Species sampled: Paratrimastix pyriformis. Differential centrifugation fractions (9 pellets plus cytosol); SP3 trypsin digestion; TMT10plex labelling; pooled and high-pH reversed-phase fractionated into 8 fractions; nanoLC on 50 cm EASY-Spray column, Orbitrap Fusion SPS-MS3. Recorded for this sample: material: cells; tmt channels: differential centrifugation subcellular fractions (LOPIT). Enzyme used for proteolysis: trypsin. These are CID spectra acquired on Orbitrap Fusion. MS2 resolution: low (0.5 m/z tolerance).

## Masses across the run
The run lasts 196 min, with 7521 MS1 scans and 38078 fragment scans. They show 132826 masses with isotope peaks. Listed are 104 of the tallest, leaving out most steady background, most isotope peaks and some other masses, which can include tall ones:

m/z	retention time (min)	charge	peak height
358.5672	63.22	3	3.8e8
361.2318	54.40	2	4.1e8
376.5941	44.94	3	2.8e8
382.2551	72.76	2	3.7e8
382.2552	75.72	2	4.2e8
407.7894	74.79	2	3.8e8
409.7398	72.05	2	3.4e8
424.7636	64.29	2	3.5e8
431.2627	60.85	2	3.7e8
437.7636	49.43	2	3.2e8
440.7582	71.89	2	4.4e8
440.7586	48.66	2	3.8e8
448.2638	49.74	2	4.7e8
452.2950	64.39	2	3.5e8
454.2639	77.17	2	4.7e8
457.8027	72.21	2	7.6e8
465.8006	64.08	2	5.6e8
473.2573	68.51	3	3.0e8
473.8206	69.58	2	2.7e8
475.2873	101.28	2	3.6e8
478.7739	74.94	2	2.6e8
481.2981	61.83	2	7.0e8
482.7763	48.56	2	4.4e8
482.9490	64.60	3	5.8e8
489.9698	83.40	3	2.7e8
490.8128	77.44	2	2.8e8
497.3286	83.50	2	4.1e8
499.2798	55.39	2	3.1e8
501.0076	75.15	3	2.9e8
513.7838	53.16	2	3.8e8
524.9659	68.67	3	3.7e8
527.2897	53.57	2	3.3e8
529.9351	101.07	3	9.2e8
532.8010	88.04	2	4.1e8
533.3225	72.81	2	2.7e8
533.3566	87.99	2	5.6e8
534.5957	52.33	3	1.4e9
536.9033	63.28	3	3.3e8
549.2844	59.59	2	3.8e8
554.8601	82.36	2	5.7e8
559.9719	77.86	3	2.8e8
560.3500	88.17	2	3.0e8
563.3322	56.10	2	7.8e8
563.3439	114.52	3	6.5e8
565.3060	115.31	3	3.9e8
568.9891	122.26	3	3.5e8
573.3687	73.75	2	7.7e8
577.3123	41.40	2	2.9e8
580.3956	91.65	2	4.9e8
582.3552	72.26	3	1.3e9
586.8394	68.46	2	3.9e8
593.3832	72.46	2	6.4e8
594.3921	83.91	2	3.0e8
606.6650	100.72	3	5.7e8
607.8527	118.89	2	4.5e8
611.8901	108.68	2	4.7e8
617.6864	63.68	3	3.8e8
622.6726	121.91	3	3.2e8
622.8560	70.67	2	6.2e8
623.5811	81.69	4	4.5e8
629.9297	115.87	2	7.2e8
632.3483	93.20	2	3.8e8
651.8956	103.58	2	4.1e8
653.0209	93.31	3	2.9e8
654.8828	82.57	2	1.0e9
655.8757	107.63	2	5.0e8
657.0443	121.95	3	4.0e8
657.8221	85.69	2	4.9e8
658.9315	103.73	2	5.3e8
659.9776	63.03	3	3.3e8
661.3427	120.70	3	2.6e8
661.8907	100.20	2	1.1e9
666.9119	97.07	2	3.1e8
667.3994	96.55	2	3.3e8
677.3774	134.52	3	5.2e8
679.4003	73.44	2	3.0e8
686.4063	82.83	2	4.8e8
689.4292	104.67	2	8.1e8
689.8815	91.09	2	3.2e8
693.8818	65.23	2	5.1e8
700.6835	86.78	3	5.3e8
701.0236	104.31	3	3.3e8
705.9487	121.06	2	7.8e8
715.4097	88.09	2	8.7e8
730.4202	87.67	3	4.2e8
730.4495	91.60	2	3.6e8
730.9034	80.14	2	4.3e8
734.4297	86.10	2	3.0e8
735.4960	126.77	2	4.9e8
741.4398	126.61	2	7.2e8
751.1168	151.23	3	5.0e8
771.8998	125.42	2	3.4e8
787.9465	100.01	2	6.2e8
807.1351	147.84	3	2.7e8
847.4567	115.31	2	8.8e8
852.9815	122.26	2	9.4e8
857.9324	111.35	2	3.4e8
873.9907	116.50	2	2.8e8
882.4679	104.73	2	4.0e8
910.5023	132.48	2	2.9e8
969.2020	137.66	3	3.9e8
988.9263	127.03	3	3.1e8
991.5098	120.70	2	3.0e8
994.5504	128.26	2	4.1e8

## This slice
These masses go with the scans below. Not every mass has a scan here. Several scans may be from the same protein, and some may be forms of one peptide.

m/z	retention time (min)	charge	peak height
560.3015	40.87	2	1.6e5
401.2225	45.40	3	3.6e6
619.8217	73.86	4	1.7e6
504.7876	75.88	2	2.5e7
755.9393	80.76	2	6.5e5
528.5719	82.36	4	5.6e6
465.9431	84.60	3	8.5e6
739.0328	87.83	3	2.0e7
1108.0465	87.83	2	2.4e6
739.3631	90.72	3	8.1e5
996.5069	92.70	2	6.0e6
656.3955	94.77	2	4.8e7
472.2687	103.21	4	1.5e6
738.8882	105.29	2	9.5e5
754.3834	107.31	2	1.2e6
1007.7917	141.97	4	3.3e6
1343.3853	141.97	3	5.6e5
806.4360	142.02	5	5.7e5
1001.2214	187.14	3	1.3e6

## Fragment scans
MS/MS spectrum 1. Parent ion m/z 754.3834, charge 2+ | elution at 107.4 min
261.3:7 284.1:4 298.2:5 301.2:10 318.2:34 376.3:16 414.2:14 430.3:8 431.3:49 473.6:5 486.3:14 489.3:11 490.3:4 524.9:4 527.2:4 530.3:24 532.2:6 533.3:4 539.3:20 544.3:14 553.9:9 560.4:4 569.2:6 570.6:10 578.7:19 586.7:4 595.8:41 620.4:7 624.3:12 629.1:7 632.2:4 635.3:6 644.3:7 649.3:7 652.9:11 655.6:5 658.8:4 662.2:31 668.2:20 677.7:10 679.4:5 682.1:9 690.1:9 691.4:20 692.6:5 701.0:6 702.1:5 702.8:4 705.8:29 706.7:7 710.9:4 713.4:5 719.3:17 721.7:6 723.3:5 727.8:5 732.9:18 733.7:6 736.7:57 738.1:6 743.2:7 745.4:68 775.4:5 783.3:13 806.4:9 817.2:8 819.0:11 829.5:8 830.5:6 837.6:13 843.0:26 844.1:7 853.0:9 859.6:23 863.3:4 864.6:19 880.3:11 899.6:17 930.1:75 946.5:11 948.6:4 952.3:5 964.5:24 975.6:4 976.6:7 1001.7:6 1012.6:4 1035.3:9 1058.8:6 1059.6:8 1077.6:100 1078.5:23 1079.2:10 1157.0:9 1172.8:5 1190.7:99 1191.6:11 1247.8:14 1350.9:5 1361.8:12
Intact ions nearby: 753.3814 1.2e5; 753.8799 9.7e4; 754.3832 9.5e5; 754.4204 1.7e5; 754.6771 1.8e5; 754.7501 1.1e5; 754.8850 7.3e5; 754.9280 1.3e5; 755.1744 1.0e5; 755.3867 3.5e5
Putative IDs:
* [TMT6plex]-GQEFN[Deamidated]GTIIGNQ - 0.95
* [TMT6plex]-GQ[Deamidated]EFNGTIIGNQ - 0.05
Protein: Uridylate kinase (PAPYR_3093, A0ABQ8UTF8)
Peak identities (best match): 318.2 [y3 +GNQ], 431.3 [y4 +I], 691.4 [b4], 806.4 [b5 +N[Deamidated]], 1077.6 [b8 +GTI], 1190.7 [b9 +I], 1247.8 [b10 +G], 1361.8 [b11 +N], 301.2 [y3-NH3], 414.2 [y4-NH3], 946.5 [b7-H2O], 1059.6 [b8-H2O], 1172.8 [b9-H2O], 544.3 [b3 or y5], 964.5 [y9 or b7], 745.4 [precursor-H2O^2], 692.6 [b4 M+1], 1078.5 [b8 M+1], 1191.6 [b9 M+1]

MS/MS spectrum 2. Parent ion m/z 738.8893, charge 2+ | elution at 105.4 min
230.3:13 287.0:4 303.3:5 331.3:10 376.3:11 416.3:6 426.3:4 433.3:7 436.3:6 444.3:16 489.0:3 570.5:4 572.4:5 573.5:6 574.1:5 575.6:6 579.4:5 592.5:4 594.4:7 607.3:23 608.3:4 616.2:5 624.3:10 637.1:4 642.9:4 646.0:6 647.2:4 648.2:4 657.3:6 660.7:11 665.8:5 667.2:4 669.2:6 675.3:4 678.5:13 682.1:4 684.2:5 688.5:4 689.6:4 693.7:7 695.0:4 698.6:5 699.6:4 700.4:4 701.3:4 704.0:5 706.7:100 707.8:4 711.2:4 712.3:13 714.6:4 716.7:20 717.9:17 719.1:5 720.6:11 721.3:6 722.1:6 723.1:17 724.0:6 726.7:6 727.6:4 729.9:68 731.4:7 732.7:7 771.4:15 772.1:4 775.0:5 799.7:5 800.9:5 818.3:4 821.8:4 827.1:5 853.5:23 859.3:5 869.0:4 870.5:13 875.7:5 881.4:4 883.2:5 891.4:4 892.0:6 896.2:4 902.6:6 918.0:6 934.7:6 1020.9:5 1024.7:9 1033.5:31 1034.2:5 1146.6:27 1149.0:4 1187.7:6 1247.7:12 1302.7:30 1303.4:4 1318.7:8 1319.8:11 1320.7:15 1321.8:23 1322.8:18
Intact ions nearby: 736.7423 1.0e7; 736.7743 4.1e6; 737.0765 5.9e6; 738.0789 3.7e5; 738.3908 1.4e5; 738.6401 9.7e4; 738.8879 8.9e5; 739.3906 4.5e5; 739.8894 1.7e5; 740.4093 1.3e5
Putative IDs:
* [TMT6plex]-TIYVFGNYDR - 0.99
Protein: RNA methyltransferase (PAPYR_3608, A0ABQ8US94)
Peak identities: 624.3 [y5], 771.4 [y6 +F], 870.5 [y7 +V], 1033.5 [y8 +Y], 1146.6 [y9 +I], 331.3 [b1 +[TMT6plex]-T], 444.3 [b2 +I], 706.7 [b4 +YV], 853.5 [b5 +F], 1024.7 [b7 +GN], 1187.7 [b8 +Y], 1302.7 [b9 +D], 426.3 [b2-H2O], 688.5 [b4-H2O], 303.3 [a1], 416.3 [a2], 579.4 [a3], 678.5 [a4], 607.3 [y5-NH3 or b3], 729.9 [precursor-H2O^2], 707.8 [b4 M+1]

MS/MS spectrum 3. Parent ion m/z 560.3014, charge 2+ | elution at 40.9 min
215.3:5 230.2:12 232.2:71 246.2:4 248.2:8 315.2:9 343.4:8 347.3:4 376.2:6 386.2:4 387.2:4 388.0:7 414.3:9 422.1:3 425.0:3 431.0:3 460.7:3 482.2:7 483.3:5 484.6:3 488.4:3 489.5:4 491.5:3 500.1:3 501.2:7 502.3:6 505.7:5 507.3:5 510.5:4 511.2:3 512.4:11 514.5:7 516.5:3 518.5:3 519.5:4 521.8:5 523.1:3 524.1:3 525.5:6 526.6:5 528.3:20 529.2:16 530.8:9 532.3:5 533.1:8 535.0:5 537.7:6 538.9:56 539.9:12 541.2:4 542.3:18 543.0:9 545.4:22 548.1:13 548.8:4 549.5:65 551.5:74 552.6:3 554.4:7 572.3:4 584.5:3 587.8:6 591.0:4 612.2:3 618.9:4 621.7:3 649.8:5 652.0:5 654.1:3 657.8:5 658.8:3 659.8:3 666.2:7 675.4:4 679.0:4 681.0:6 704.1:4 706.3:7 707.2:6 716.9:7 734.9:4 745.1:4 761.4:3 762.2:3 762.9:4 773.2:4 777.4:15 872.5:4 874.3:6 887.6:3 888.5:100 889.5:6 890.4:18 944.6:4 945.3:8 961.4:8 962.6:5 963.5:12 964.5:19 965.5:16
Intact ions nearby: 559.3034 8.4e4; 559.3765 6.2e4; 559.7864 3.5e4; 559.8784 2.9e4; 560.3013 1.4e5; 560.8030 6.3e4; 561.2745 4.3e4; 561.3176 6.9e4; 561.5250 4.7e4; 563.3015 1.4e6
Putative IDs:
* [TMT6plex]-LASASNDGR - 0.95
Protein: Histone-binding protein RBBP4 (PAPYR_5072, A0ABQ8UKR5)
Peak identities: 232.2 [y2 +GR], 548.1 [y5 +SND], 706.3 [y7 +SA], 777.4 [y8 +A], 343.4 [b1 +[TMT6plex]-L], 414.3 [b2 +A], 888.5 [b7], 554.4 [b4-H2O], 315.2 [a1], 551.5 [precursor-H2O^2], 889.5 [b7 M+1]

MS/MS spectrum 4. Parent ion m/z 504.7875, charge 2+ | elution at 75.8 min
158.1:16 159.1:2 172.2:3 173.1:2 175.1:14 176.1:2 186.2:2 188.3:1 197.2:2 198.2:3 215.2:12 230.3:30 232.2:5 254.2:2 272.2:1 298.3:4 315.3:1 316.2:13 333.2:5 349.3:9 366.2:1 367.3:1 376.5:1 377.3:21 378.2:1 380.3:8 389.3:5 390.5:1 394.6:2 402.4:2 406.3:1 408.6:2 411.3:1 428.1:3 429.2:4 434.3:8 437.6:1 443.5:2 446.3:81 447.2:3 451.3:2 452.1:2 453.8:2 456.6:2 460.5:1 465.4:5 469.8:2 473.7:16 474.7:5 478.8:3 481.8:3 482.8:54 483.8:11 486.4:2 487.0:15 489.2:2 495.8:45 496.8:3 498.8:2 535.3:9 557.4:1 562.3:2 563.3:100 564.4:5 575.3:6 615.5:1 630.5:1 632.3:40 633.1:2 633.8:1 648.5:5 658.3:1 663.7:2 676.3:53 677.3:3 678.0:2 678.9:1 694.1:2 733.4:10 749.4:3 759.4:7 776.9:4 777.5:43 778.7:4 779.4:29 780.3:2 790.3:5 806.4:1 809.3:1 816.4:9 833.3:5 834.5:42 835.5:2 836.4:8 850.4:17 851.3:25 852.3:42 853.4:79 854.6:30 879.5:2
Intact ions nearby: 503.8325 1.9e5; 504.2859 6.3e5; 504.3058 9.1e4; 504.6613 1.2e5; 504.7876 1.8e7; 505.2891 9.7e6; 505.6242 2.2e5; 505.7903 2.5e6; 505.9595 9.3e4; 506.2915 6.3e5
Putative IDs:
* [TMT6plex]-FGELTGR - 0.99
Protein: Pyruvate:ferredoxin oxidoreductase (PAPYR_7937, A0ABQ8UEB4)
Peak identities: 175.1 [y1 +R], 232.2 [y2 +G], 333.2 [y3 +T], 446.3 [y4 +L], 575.3 [y5 +E], 632.3 [y6 +G], 377.3 [b1 +[TMT6plex]-F], 434.3 [b2 +G], 563.3 [b3 +E], 676.3 [b4 +L], 777.5 [b5 +T], 834.5 [b6 +G], 158.1 [y1-NH3], 316.2 [y3-NH3], 429.2 [y4-NH3], 759.4 [b5-H2O], 349.3 [a1], 535.3 [a3], 749.4 [a5], 495.8 [precursor-H2O^2], 378.2 [b1 M+1], 447.2 [y4 M+1], 564.4 [b3 M+1], 633.1 [y6 M+1], 677.3 [b4 M+1], 778.7 [b5 M+1], 835.5 [b6 M+1]

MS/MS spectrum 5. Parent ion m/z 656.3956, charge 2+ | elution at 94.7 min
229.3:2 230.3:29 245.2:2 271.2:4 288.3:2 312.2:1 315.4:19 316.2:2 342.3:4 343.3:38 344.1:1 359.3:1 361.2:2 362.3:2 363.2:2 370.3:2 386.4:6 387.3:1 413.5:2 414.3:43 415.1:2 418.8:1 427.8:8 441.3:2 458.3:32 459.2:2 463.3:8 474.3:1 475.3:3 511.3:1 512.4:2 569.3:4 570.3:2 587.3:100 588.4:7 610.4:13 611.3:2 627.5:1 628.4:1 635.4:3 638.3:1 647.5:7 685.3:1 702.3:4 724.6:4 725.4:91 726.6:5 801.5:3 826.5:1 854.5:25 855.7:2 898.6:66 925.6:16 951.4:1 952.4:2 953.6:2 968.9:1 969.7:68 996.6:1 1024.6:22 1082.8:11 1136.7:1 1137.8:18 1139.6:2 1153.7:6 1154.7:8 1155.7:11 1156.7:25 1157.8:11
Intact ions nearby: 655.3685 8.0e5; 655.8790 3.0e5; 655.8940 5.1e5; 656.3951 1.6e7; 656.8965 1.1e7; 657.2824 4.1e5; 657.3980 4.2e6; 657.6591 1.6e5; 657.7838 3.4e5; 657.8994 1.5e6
Putative IDs:
* [TMT6plex]-IAPVDEAVIR - 0.99
Protein: Pyruvate:ferredoxin oxidoreductase (PAPYR_7937, A0ABQ8UEB4)
Peak identities: 458.3 [y4], 587.3 [y5 +E], 702.3 [y6 +D], 801.5 [y7 +V], 898.6 [y8 +P], 969.7 [y9 +A], 343.3 [b1 +[TMT6plex]-I], 414.3 [b2 +A], 610.4 [b4 +PV], 725.4 [b5 +D], 854.5 [b6 +E], 925.6 [b7 +A], 1024.6 [b8 +V], 1137.8 [b9 +I], 271.2 [y2-NH3], 370.3 [y3-NH3], 441.3 [y4-NH3], 569.3 [y5-H2O], 315.4 [a1], 386.4 [a2], 647.5 [precursor-H2O^2], 415.1 [b2 M+1], 459.2 [y4 M+1], 588.4 [y5 M+1], 611.3 [b4 M+1], 726.6 [b5 M+1]

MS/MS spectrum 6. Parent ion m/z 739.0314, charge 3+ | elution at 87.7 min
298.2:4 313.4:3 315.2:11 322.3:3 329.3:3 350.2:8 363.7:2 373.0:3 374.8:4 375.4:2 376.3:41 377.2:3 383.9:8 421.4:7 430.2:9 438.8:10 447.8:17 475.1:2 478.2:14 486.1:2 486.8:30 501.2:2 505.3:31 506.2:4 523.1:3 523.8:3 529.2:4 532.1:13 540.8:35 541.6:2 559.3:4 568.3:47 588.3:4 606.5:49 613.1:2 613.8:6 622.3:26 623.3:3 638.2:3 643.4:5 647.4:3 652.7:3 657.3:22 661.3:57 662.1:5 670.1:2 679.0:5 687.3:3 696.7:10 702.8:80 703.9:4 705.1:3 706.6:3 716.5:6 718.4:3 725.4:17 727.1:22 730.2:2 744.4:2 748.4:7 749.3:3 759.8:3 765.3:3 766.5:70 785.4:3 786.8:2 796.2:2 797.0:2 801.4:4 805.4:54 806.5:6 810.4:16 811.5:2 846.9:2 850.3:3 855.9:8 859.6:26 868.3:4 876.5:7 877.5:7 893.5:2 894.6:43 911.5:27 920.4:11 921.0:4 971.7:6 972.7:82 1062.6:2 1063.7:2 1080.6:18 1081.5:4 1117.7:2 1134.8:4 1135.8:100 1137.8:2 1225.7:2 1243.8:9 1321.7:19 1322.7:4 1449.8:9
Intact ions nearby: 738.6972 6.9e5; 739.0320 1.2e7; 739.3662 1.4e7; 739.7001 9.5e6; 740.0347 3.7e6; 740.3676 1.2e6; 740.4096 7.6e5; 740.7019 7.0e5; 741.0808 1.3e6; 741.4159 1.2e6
Putative IDs:
* [TMT6plex]-GGGQNTDIYWQC[Carbamidomethyl]TEK[TMT6plex] - 0.99
Protein: Pyruvate:ferredoxin oxidoreductase (PAPYR_7937, A0ABQ8UEB4)
Peak identities: 376.3 [y1 +K[TMT6plex]], 505.3 [y2 +E], 606.5 [y3 +T], 766.5 [y4 +C[Carbamidomethyl]], 894.6 [y5 +Q], 447.8 [y5^2], 1080.6 [y6 +W], 540.8 [y6^2], 1243.8 [y7 +Y], 622.3 [y7^2], 679.0 [y8^2 +I], 643.4 [b5], 744.4 [b6 +T], 859.6 [b7 +D], 430.2 [b7^2], 972.7 [b8 +I], 486.8 [b8^2], 1135.8 [b9 +Y], 568.3 [b9^2], 1321.7 [b10 +W], 661.3 [b10^2], 1449.8 [b11 +Q], 725.4 [b11^2], 805.4 [b12^2 +C[Carbamidomethyl]], 855.9 [b13^2 +T], 920.4 [b14^2 +E], 1062.6 [y6-H2O], 911.5 [b14-H2O^2], 377.2 [y1 M+1], 506.2 [y2 M+1], 1081.5 [y6 M+1], 1322.7 [b10 M+1]

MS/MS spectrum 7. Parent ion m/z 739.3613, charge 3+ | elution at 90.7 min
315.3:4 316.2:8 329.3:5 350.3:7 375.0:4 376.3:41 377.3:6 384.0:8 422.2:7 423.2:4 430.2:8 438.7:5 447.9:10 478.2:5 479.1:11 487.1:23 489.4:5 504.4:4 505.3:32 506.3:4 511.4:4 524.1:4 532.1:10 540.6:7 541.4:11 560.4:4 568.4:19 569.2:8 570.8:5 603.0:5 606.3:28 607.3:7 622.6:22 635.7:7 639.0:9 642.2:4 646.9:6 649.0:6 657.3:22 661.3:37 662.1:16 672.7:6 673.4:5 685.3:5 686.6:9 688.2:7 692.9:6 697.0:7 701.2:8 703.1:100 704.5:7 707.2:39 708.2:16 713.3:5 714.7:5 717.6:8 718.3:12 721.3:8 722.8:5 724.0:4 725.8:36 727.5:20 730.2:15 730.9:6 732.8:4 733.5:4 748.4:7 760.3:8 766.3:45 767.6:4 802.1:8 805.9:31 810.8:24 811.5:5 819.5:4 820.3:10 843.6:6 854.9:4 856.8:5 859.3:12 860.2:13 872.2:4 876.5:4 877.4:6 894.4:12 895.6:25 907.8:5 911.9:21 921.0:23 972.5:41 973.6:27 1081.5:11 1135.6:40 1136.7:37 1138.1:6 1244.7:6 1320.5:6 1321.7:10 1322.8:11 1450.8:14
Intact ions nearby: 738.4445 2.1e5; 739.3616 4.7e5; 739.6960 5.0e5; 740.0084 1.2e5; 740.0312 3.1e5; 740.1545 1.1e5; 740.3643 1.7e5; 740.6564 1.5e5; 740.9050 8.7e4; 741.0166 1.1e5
Relative to scan 6, this peptide measures about 0.99 Da heavier. Shared peaks include that scan's b10, b10^2, b11^2, y1, y2, y3, y4 and y7^2.
Putative IDs:
* [TMT6plex]-GGGQNTDIYWQ[Deamidated]C[Carbamidomethyl]TEK[TMT6plex] - 0.90
Protein: Pyruvate:ferredoxin oxidoreductase (PAPYR_7937, A0ABQ8UEB4)
Peak identities: 376.3 [y1 +K[TMT6plex]], 505.3 [y2 +E], 606.3 [y3 +T], 766.3 [y4 +C[Carbamidomethyl]], 895.6 [y5 +Q[Deamidated]], 1081.5 [y6 +W], 541.4 [y6^2], 1244.7 [y7 +Y], 622.6 [y7^2], 859.3 [b7], 430.2 [b7^2], 972.5 [b8 +I], 1135.6 [b9 +Y], 568.4 [b9^2], 1321.7 [b10 +W], 661.3 [b10^2], 1450.8 [b11 +Q[Deamidated]], 725.8 [b11^2], 805.9 [b12^2 +C[Carbamidomethyl]], 921.0 [b14^2 +TE], 748.4 [y4-H2O], 877.4 [y5-H2O], 911.9 [b14-H2O^2], 316.2 [a2], 487.1 [b8^2 or y2-H2O], 377.3 [y1 M+1], 506.3 [y2 M+1], 607.3 [y3 M+1], 973.6 [b8 M+1]

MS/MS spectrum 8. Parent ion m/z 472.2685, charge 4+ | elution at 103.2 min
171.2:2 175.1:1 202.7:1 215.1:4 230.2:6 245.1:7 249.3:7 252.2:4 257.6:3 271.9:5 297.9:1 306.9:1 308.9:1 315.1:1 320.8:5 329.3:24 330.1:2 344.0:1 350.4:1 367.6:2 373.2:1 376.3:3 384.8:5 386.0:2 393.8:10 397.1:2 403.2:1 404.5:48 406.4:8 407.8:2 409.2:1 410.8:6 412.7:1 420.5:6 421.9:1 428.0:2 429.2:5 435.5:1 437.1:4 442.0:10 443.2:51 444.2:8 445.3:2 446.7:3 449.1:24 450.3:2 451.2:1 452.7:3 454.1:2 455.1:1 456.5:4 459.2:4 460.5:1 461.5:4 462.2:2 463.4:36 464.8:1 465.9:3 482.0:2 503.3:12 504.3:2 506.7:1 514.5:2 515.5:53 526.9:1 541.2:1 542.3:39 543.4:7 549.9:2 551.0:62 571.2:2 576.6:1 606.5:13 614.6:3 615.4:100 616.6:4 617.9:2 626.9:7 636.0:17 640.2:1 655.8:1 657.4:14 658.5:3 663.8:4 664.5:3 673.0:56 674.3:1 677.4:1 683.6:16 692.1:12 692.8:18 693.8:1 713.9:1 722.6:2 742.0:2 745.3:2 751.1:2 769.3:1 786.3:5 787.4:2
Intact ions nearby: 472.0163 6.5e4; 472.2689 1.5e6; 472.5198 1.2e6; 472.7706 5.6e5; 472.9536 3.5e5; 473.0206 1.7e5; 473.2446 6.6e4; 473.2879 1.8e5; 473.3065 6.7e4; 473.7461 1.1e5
Putative IDs: unassigned

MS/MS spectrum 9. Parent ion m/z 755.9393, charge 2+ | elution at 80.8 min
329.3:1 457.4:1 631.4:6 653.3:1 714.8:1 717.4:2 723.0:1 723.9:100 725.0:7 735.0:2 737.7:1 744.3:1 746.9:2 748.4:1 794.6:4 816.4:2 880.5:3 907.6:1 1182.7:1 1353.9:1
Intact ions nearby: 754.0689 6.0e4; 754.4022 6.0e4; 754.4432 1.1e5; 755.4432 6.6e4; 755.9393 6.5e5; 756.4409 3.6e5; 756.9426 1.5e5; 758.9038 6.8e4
Putative IDs:
* [TMT6plex]-VQM[Oxidation]IYPASK[TMT6plex] - 0.90
Protein: Scavenger mRNA decapping enzyme (PAPYR_3683, A0ABQ8UPB1)
Peak identities: 631.4 [y4], 794.6 [y5 +Y], 329.3 [b1 +[TMT6plex]-V], 457.4 [b2 +Q], 717.4 [b4 +M[Oxidation]I], 880.5 [b5 +Y], 746.9 [precursor-H2O^2]

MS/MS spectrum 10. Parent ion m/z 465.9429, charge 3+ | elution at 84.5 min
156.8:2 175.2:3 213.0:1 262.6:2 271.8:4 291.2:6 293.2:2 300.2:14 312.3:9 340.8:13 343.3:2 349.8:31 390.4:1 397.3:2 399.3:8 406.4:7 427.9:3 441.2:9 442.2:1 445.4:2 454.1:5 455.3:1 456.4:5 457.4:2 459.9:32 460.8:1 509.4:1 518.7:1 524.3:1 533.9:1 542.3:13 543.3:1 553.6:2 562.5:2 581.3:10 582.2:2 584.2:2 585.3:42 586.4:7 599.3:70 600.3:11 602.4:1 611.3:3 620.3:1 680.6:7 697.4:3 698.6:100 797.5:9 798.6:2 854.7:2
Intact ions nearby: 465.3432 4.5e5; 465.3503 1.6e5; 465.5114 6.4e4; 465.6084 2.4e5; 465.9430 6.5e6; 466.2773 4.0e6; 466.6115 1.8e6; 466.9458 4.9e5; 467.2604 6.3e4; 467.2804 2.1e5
Putative IDs:
* [TMT6plex]-LIEIVGTEHR - 0.99
Protein: Uridylate kinase (PAPYR_3093, A0ABQ8UTF8)
Peak identities: 175.2 [y1 +R], 312.3 [y2 +H], 441.2 [y3 +E], 542.3 [y4 +T], 271.8 [y4^2], 599.3 [y5 +G], 300.2 [y5^2], 349.8 [y6^2 +V], 406.4 [y7^2 +I], 343.3 [b1 +[TMT6plex]-L], 456.4 [b2 +I], 585.3 [b3 +E], 797.5 [b5 +IV], 399.3 [b5^2], 854.7 [b6 +G], 427.9 [b6^2], 611.3 [b9^2 +TEH], 581.3 [y5-H2O], 291.2 [y5-H2O^2], 340.8 [y6-H2O^2], 397.3 [y7-H2O^2], 680.6 [b4-H2O], 698.6 [b4 or y6], 459.9 [precursor-H2O^3], 442.2 [y3 M+1], 457.4 [b2 M+1], 543.3 [y4 M+1], 582.2 [y5-H2O M+1], 586.4 [b3 M+1], 600.3 [y5 M+1], 798.6 [b5 M+1]

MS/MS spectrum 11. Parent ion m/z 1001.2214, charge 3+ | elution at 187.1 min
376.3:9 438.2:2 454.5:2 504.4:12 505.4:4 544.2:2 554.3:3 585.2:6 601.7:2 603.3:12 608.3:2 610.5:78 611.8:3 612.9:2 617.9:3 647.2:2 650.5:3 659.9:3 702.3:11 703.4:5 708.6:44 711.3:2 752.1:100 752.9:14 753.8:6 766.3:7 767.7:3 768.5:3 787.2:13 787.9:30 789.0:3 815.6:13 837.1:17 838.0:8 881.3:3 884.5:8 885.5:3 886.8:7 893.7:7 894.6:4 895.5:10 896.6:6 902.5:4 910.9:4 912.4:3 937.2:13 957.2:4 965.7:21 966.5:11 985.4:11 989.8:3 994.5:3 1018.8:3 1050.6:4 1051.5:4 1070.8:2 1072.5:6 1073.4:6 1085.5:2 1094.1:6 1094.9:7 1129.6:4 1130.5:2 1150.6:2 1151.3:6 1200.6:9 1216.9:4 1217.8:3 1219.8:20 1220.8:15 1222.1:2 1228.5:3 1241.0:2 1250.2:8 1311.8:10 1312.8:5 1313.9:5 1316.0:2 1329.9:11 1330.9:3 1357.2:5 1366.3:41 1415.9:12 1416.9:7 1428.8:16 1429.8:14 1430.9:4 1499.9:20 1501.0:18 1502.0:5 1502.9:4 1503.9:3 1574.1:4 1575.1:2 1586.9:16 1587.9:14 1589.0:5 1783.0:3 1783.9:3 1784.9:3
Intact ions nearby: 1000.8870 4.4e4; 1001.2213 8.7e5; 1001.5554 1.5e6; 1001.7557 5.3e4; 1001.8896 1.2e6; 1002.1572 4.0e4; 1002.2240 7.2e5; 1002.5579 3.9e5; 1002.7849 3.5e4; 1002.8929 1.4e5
Putative IDs:
* [Acetyl]-SAAPSFVLSLGGSLVASPVPQVEYVQK[TMT6plex] - 0.99
Protein: Uridylate kinase (PAPYR_3093, A0ABQ8UTF8)
Peak identities: 376.3 [y1 +K[TMT6plex]], 504.4 [y2 +Q], 895.5 [y5 +EYV], 1219.8 [y8 +PQV], 610.5 [y8^2], 1415.9 [y10 +PV], 708.6 [y10^2], 752.1 [y11^2 +S], 1574.1 [y12 +A], 837.1 [y13^2 +V], 893.7 [y14^2 +L], 937.2 [y15^2 +S], 965.7 [y16^2 +G], 1050.6 [y18^2 +LG], 1094.1 [y19^2 +S], 603.3 [b6], 702.3 [b7 +V], 815.6 [b8 +L], 902.5 [b9 +S], 1428.8 [b15], 1499.9 [b16 +A], 1586.9 [b17 +S], 1783.0 [b19 +PV], 1311.8 [b14-H2O], 1200.6 [y21^2 or b24^2], 505.4 [y2 M+1], 703.4 [b7 M+1], 896.6 [y5 M+1], 1220.8 [y8 M+1], 1312.8 [b14-H2O M+1], 1416.9 [y10 M+1], 1429.8 [b15 M+1], 1501.0 [b16 M+1], 1575.1 [y12 M+1], 1587.9 [b17 M+1], 1783.9 [b19 M+1]

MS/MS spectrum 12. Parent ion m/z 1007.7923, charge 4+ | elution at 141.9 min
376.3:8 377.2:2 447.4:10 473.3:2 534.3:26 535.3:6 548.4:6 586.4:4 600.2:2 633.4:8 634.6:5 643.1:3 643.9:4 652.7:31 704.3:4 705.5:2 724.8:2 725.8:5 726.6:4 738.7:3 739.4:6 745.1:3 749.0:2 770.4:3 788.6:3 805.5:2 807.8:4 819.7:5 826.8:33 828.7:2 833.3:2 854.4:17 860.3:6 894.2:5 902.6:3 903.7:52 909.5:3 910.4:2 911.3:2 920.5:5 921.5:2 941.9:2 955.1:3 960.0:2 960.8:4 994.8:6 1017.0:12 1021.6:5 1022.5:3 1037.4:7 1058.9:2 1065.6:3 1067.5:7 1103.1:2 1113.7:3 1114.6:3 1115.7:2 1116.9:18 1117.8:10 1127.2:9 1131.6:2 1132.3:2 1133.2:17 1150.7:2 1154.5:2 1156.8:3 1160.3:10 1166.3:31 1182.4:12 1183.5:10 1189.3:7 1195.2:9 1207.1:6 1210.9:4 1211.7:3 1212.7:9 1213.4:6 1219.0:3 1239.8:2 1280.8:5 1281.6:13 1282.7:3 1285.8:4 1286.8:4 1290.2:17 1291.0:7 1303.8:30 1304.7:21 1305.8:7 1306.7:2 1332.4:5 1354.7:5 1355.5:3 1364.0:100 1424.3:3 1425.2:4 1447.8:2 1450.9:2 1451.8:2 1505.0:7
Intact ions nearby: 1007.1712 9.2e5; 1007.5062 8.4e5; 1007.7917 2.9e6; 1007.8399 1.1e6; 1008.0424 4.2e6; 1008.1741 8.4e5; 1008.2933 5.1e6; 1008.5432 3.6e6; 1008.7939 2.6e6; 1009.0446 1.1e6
Putative IDs:
* [TMT6plex]-QDIPLDTTPDAVRPGLITVMGGTFPGQTTDAVSAK[TMT6plex] - 0.99
Protein: Uridylate kinase (PAPYR_3093, A0ABQ8UTF8)
Peak identities: 376.3 [y1 +K[TMT6plex]], 447.4 [y2 +A], 534.3 [y3 +S], 633.4 [y4 +V], 920.5 [y7 +TDA], 1021.6 [y8 +T], 1303.8 [y11 +PGQ], 652.7 [y11^2], 1450.9 [y12 +F], 1189.3 [y22^2], 473.3 [b2 +[TMT6plex]-QD], 586.4 [b3 +I], 1113.7 [b8], 826.8 [b13^2], 903.7 [b15^2 +PG], 1017.0 [b17^2 +LI], 1116.9 [b19^2 +TV], 1182.4 [b20^2 +M], 377.2 [y1 M+1], 535.3 [y3 M+1], 921.5 [y7 M+1], 1022.5 [y8 M+1], 1114.6 [b8 M+1], 1304.7 [y11 M+1]

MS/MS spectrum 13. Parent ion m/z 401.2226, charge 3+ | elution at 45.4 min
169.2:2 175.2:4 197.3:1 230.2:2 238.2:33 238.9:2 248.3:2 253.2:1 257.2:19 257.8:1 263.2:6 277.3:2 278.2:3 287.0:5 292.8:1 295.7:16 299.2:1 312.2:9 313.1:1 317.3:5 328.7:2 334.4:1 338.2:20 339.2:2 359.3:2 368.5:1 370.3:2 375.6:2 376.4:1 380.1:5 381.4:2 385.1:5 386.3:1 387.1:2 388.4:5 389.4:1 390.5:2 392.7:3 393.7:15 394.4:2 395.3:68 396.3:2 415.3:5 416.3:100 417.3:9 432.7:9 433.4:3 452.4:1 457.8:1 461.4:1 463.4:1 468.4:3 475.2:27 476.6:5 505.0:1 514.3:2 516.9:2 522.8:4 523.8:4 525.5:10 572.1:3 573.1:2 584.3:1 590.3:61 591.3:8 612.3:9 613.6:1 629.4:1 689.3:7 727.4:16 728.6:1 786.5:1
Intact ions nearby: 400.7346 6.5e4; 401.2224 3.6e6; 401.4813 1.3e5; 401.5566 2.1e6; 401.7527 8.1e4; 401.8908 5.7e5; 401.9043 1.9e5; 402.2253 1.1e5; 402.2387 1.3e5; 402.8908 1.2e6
Putative IDs:
* [TMT6plex]-SVPVDHYR - 0.99
Protein: Uncharacterized protein (PAPYR_5934, A0ABQ8UGJ8)
Peak identities: 175.2 [y1 +R], 338.2 [y2 +Y], 475.2 [y3 +H], 238.2 [y3^2], 590.3 [y4 +D], 295.7 [y4^2], 689.3 [y5 +V], 393.7 [y6^2 +P], 317.3 [b1 +[TMT6plex]-S], 416.3 [b2 +V], 612.3 [b4 +PV], 727.4 [b5 +D], 432.7 [b6^2 +H], 514.3 [b7^2 +Y], 395.3 [precursor-H2O^3], 417.3 [b2 M+1], 591.3 [y4 M+1], 728.6 [b5 M+1]

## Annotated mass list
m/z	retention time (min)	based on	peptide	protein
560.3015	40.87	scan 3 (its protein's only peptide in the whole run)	[TMT6plex]-LASASNDGR	Histone-binding protein RBBP4 (A0ABQ8UKR5) (rests on one peptide)
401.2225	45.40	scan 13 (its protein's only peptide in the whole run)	[TMT6plex]-SVPVDHYR	Uncharacterized protein (A0ABQ8UGJ8) (rests on one peptide)
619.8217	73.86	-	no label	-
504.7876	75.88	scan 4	[TMT6plex]-FGELTGR	Pyruvate:ferredoxin oxidoreductase (A0ABQ8UEB4)
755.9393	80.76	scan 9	[TMT6plex]-VQM[Oxidation]IYPASK[TMT6plex]	Scavenger mRNA decapping enzyme (A0ABQ8UPB1)
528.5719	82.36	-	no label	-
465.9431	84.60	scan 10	[TMT6plex]-LIEIVGTEHR	Uridylate kinase (A0ABQ8UTF8)
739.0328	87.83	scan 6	[TMT6plex]-GGGQNTDIYWQC[Carbamidomethyl]TEK[TMT6plex]	Pyruvate:ferredoxin oxidoreductase (A0ABQ8UEB4)
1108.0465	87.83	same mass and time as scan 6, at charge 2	[TMT6plex]-GGGQNTDIYWQC[Carbamidomethyl]TEK[TMT6plex]	Pyruvate:ferredoxin oxidoreductase (A0ABQ8UEB4)
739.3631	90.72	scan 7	[TMT6plex]-GGGQNTDIYWQ[Deamidated]C[Carbamidomethyl]TEK[TMT6plex]	Pyruvate:ferredoxin oxidoreductase (A0ABQ8UEB4)
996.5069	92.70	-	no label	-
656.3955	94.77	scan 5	[TMT6plex]-IAPVDEAVIR	Pyruvate:ferredoxin oxidoreductase (A0ABQ8UEB4)
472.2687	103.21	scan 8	no label	-
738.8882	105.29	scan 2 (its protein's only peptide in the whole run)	[TMT6plex]-TIYVFGNYDR	RNA methyltransferase (A0ABQ8US94) (rests on one peptide)
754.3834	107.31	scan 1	[TMT6plex]-GQEFN[Deamidated]GTIIGNQ (site uncertain)	Uridylate kinase (A0ABQ8UTF8)
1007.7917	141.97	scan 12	[TMT6plex]-QDIPLDTTPDAVRPGLITVMGGTFPGQTTDAVSAK[TMT6plex]	Uridylate kinase (A0ABQ8UTF8)
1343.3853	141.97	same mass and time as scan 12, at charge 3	[TMT6plex]-QDIPLDTTPDAVRPGLITVMGGTFPGQTTDAVSAK[TMT6plex]	Uridylate kinase (A0ABQ8UTF8)
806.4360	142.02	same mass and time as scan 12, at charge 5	[TMT6plex]-QDIPLDTTPDAVRPGLITVMGGTFPGQTTDAVSAK[TMT6plex]	Uridylate kinase (A0ABQ8UTF8)
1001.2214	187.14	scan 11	[Acetyl]-SAAPSFVLSLGGSLVASPVPQVEYVQK[TMT6plex]	Uridylate kinase (A0ABQ8UTF8)

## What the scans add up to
- Scans 1, 10, 11 and 12: 4 peptides of Uridylate kinase (PAPYR_3093, A0ABQ8UTF8). These scans cover residues 2-28, 97-131, 172-181 and 220-231 of its 231 residues.
- Scans 4, 5, 6 and 7: 3 peptides of Pyruvate:ferredoxin oxidoreductase (PAPYR_7937, A0ABQ8UEB4). These scans cover residues 185-194, 219-233 and 252-258 of its 1274 residues.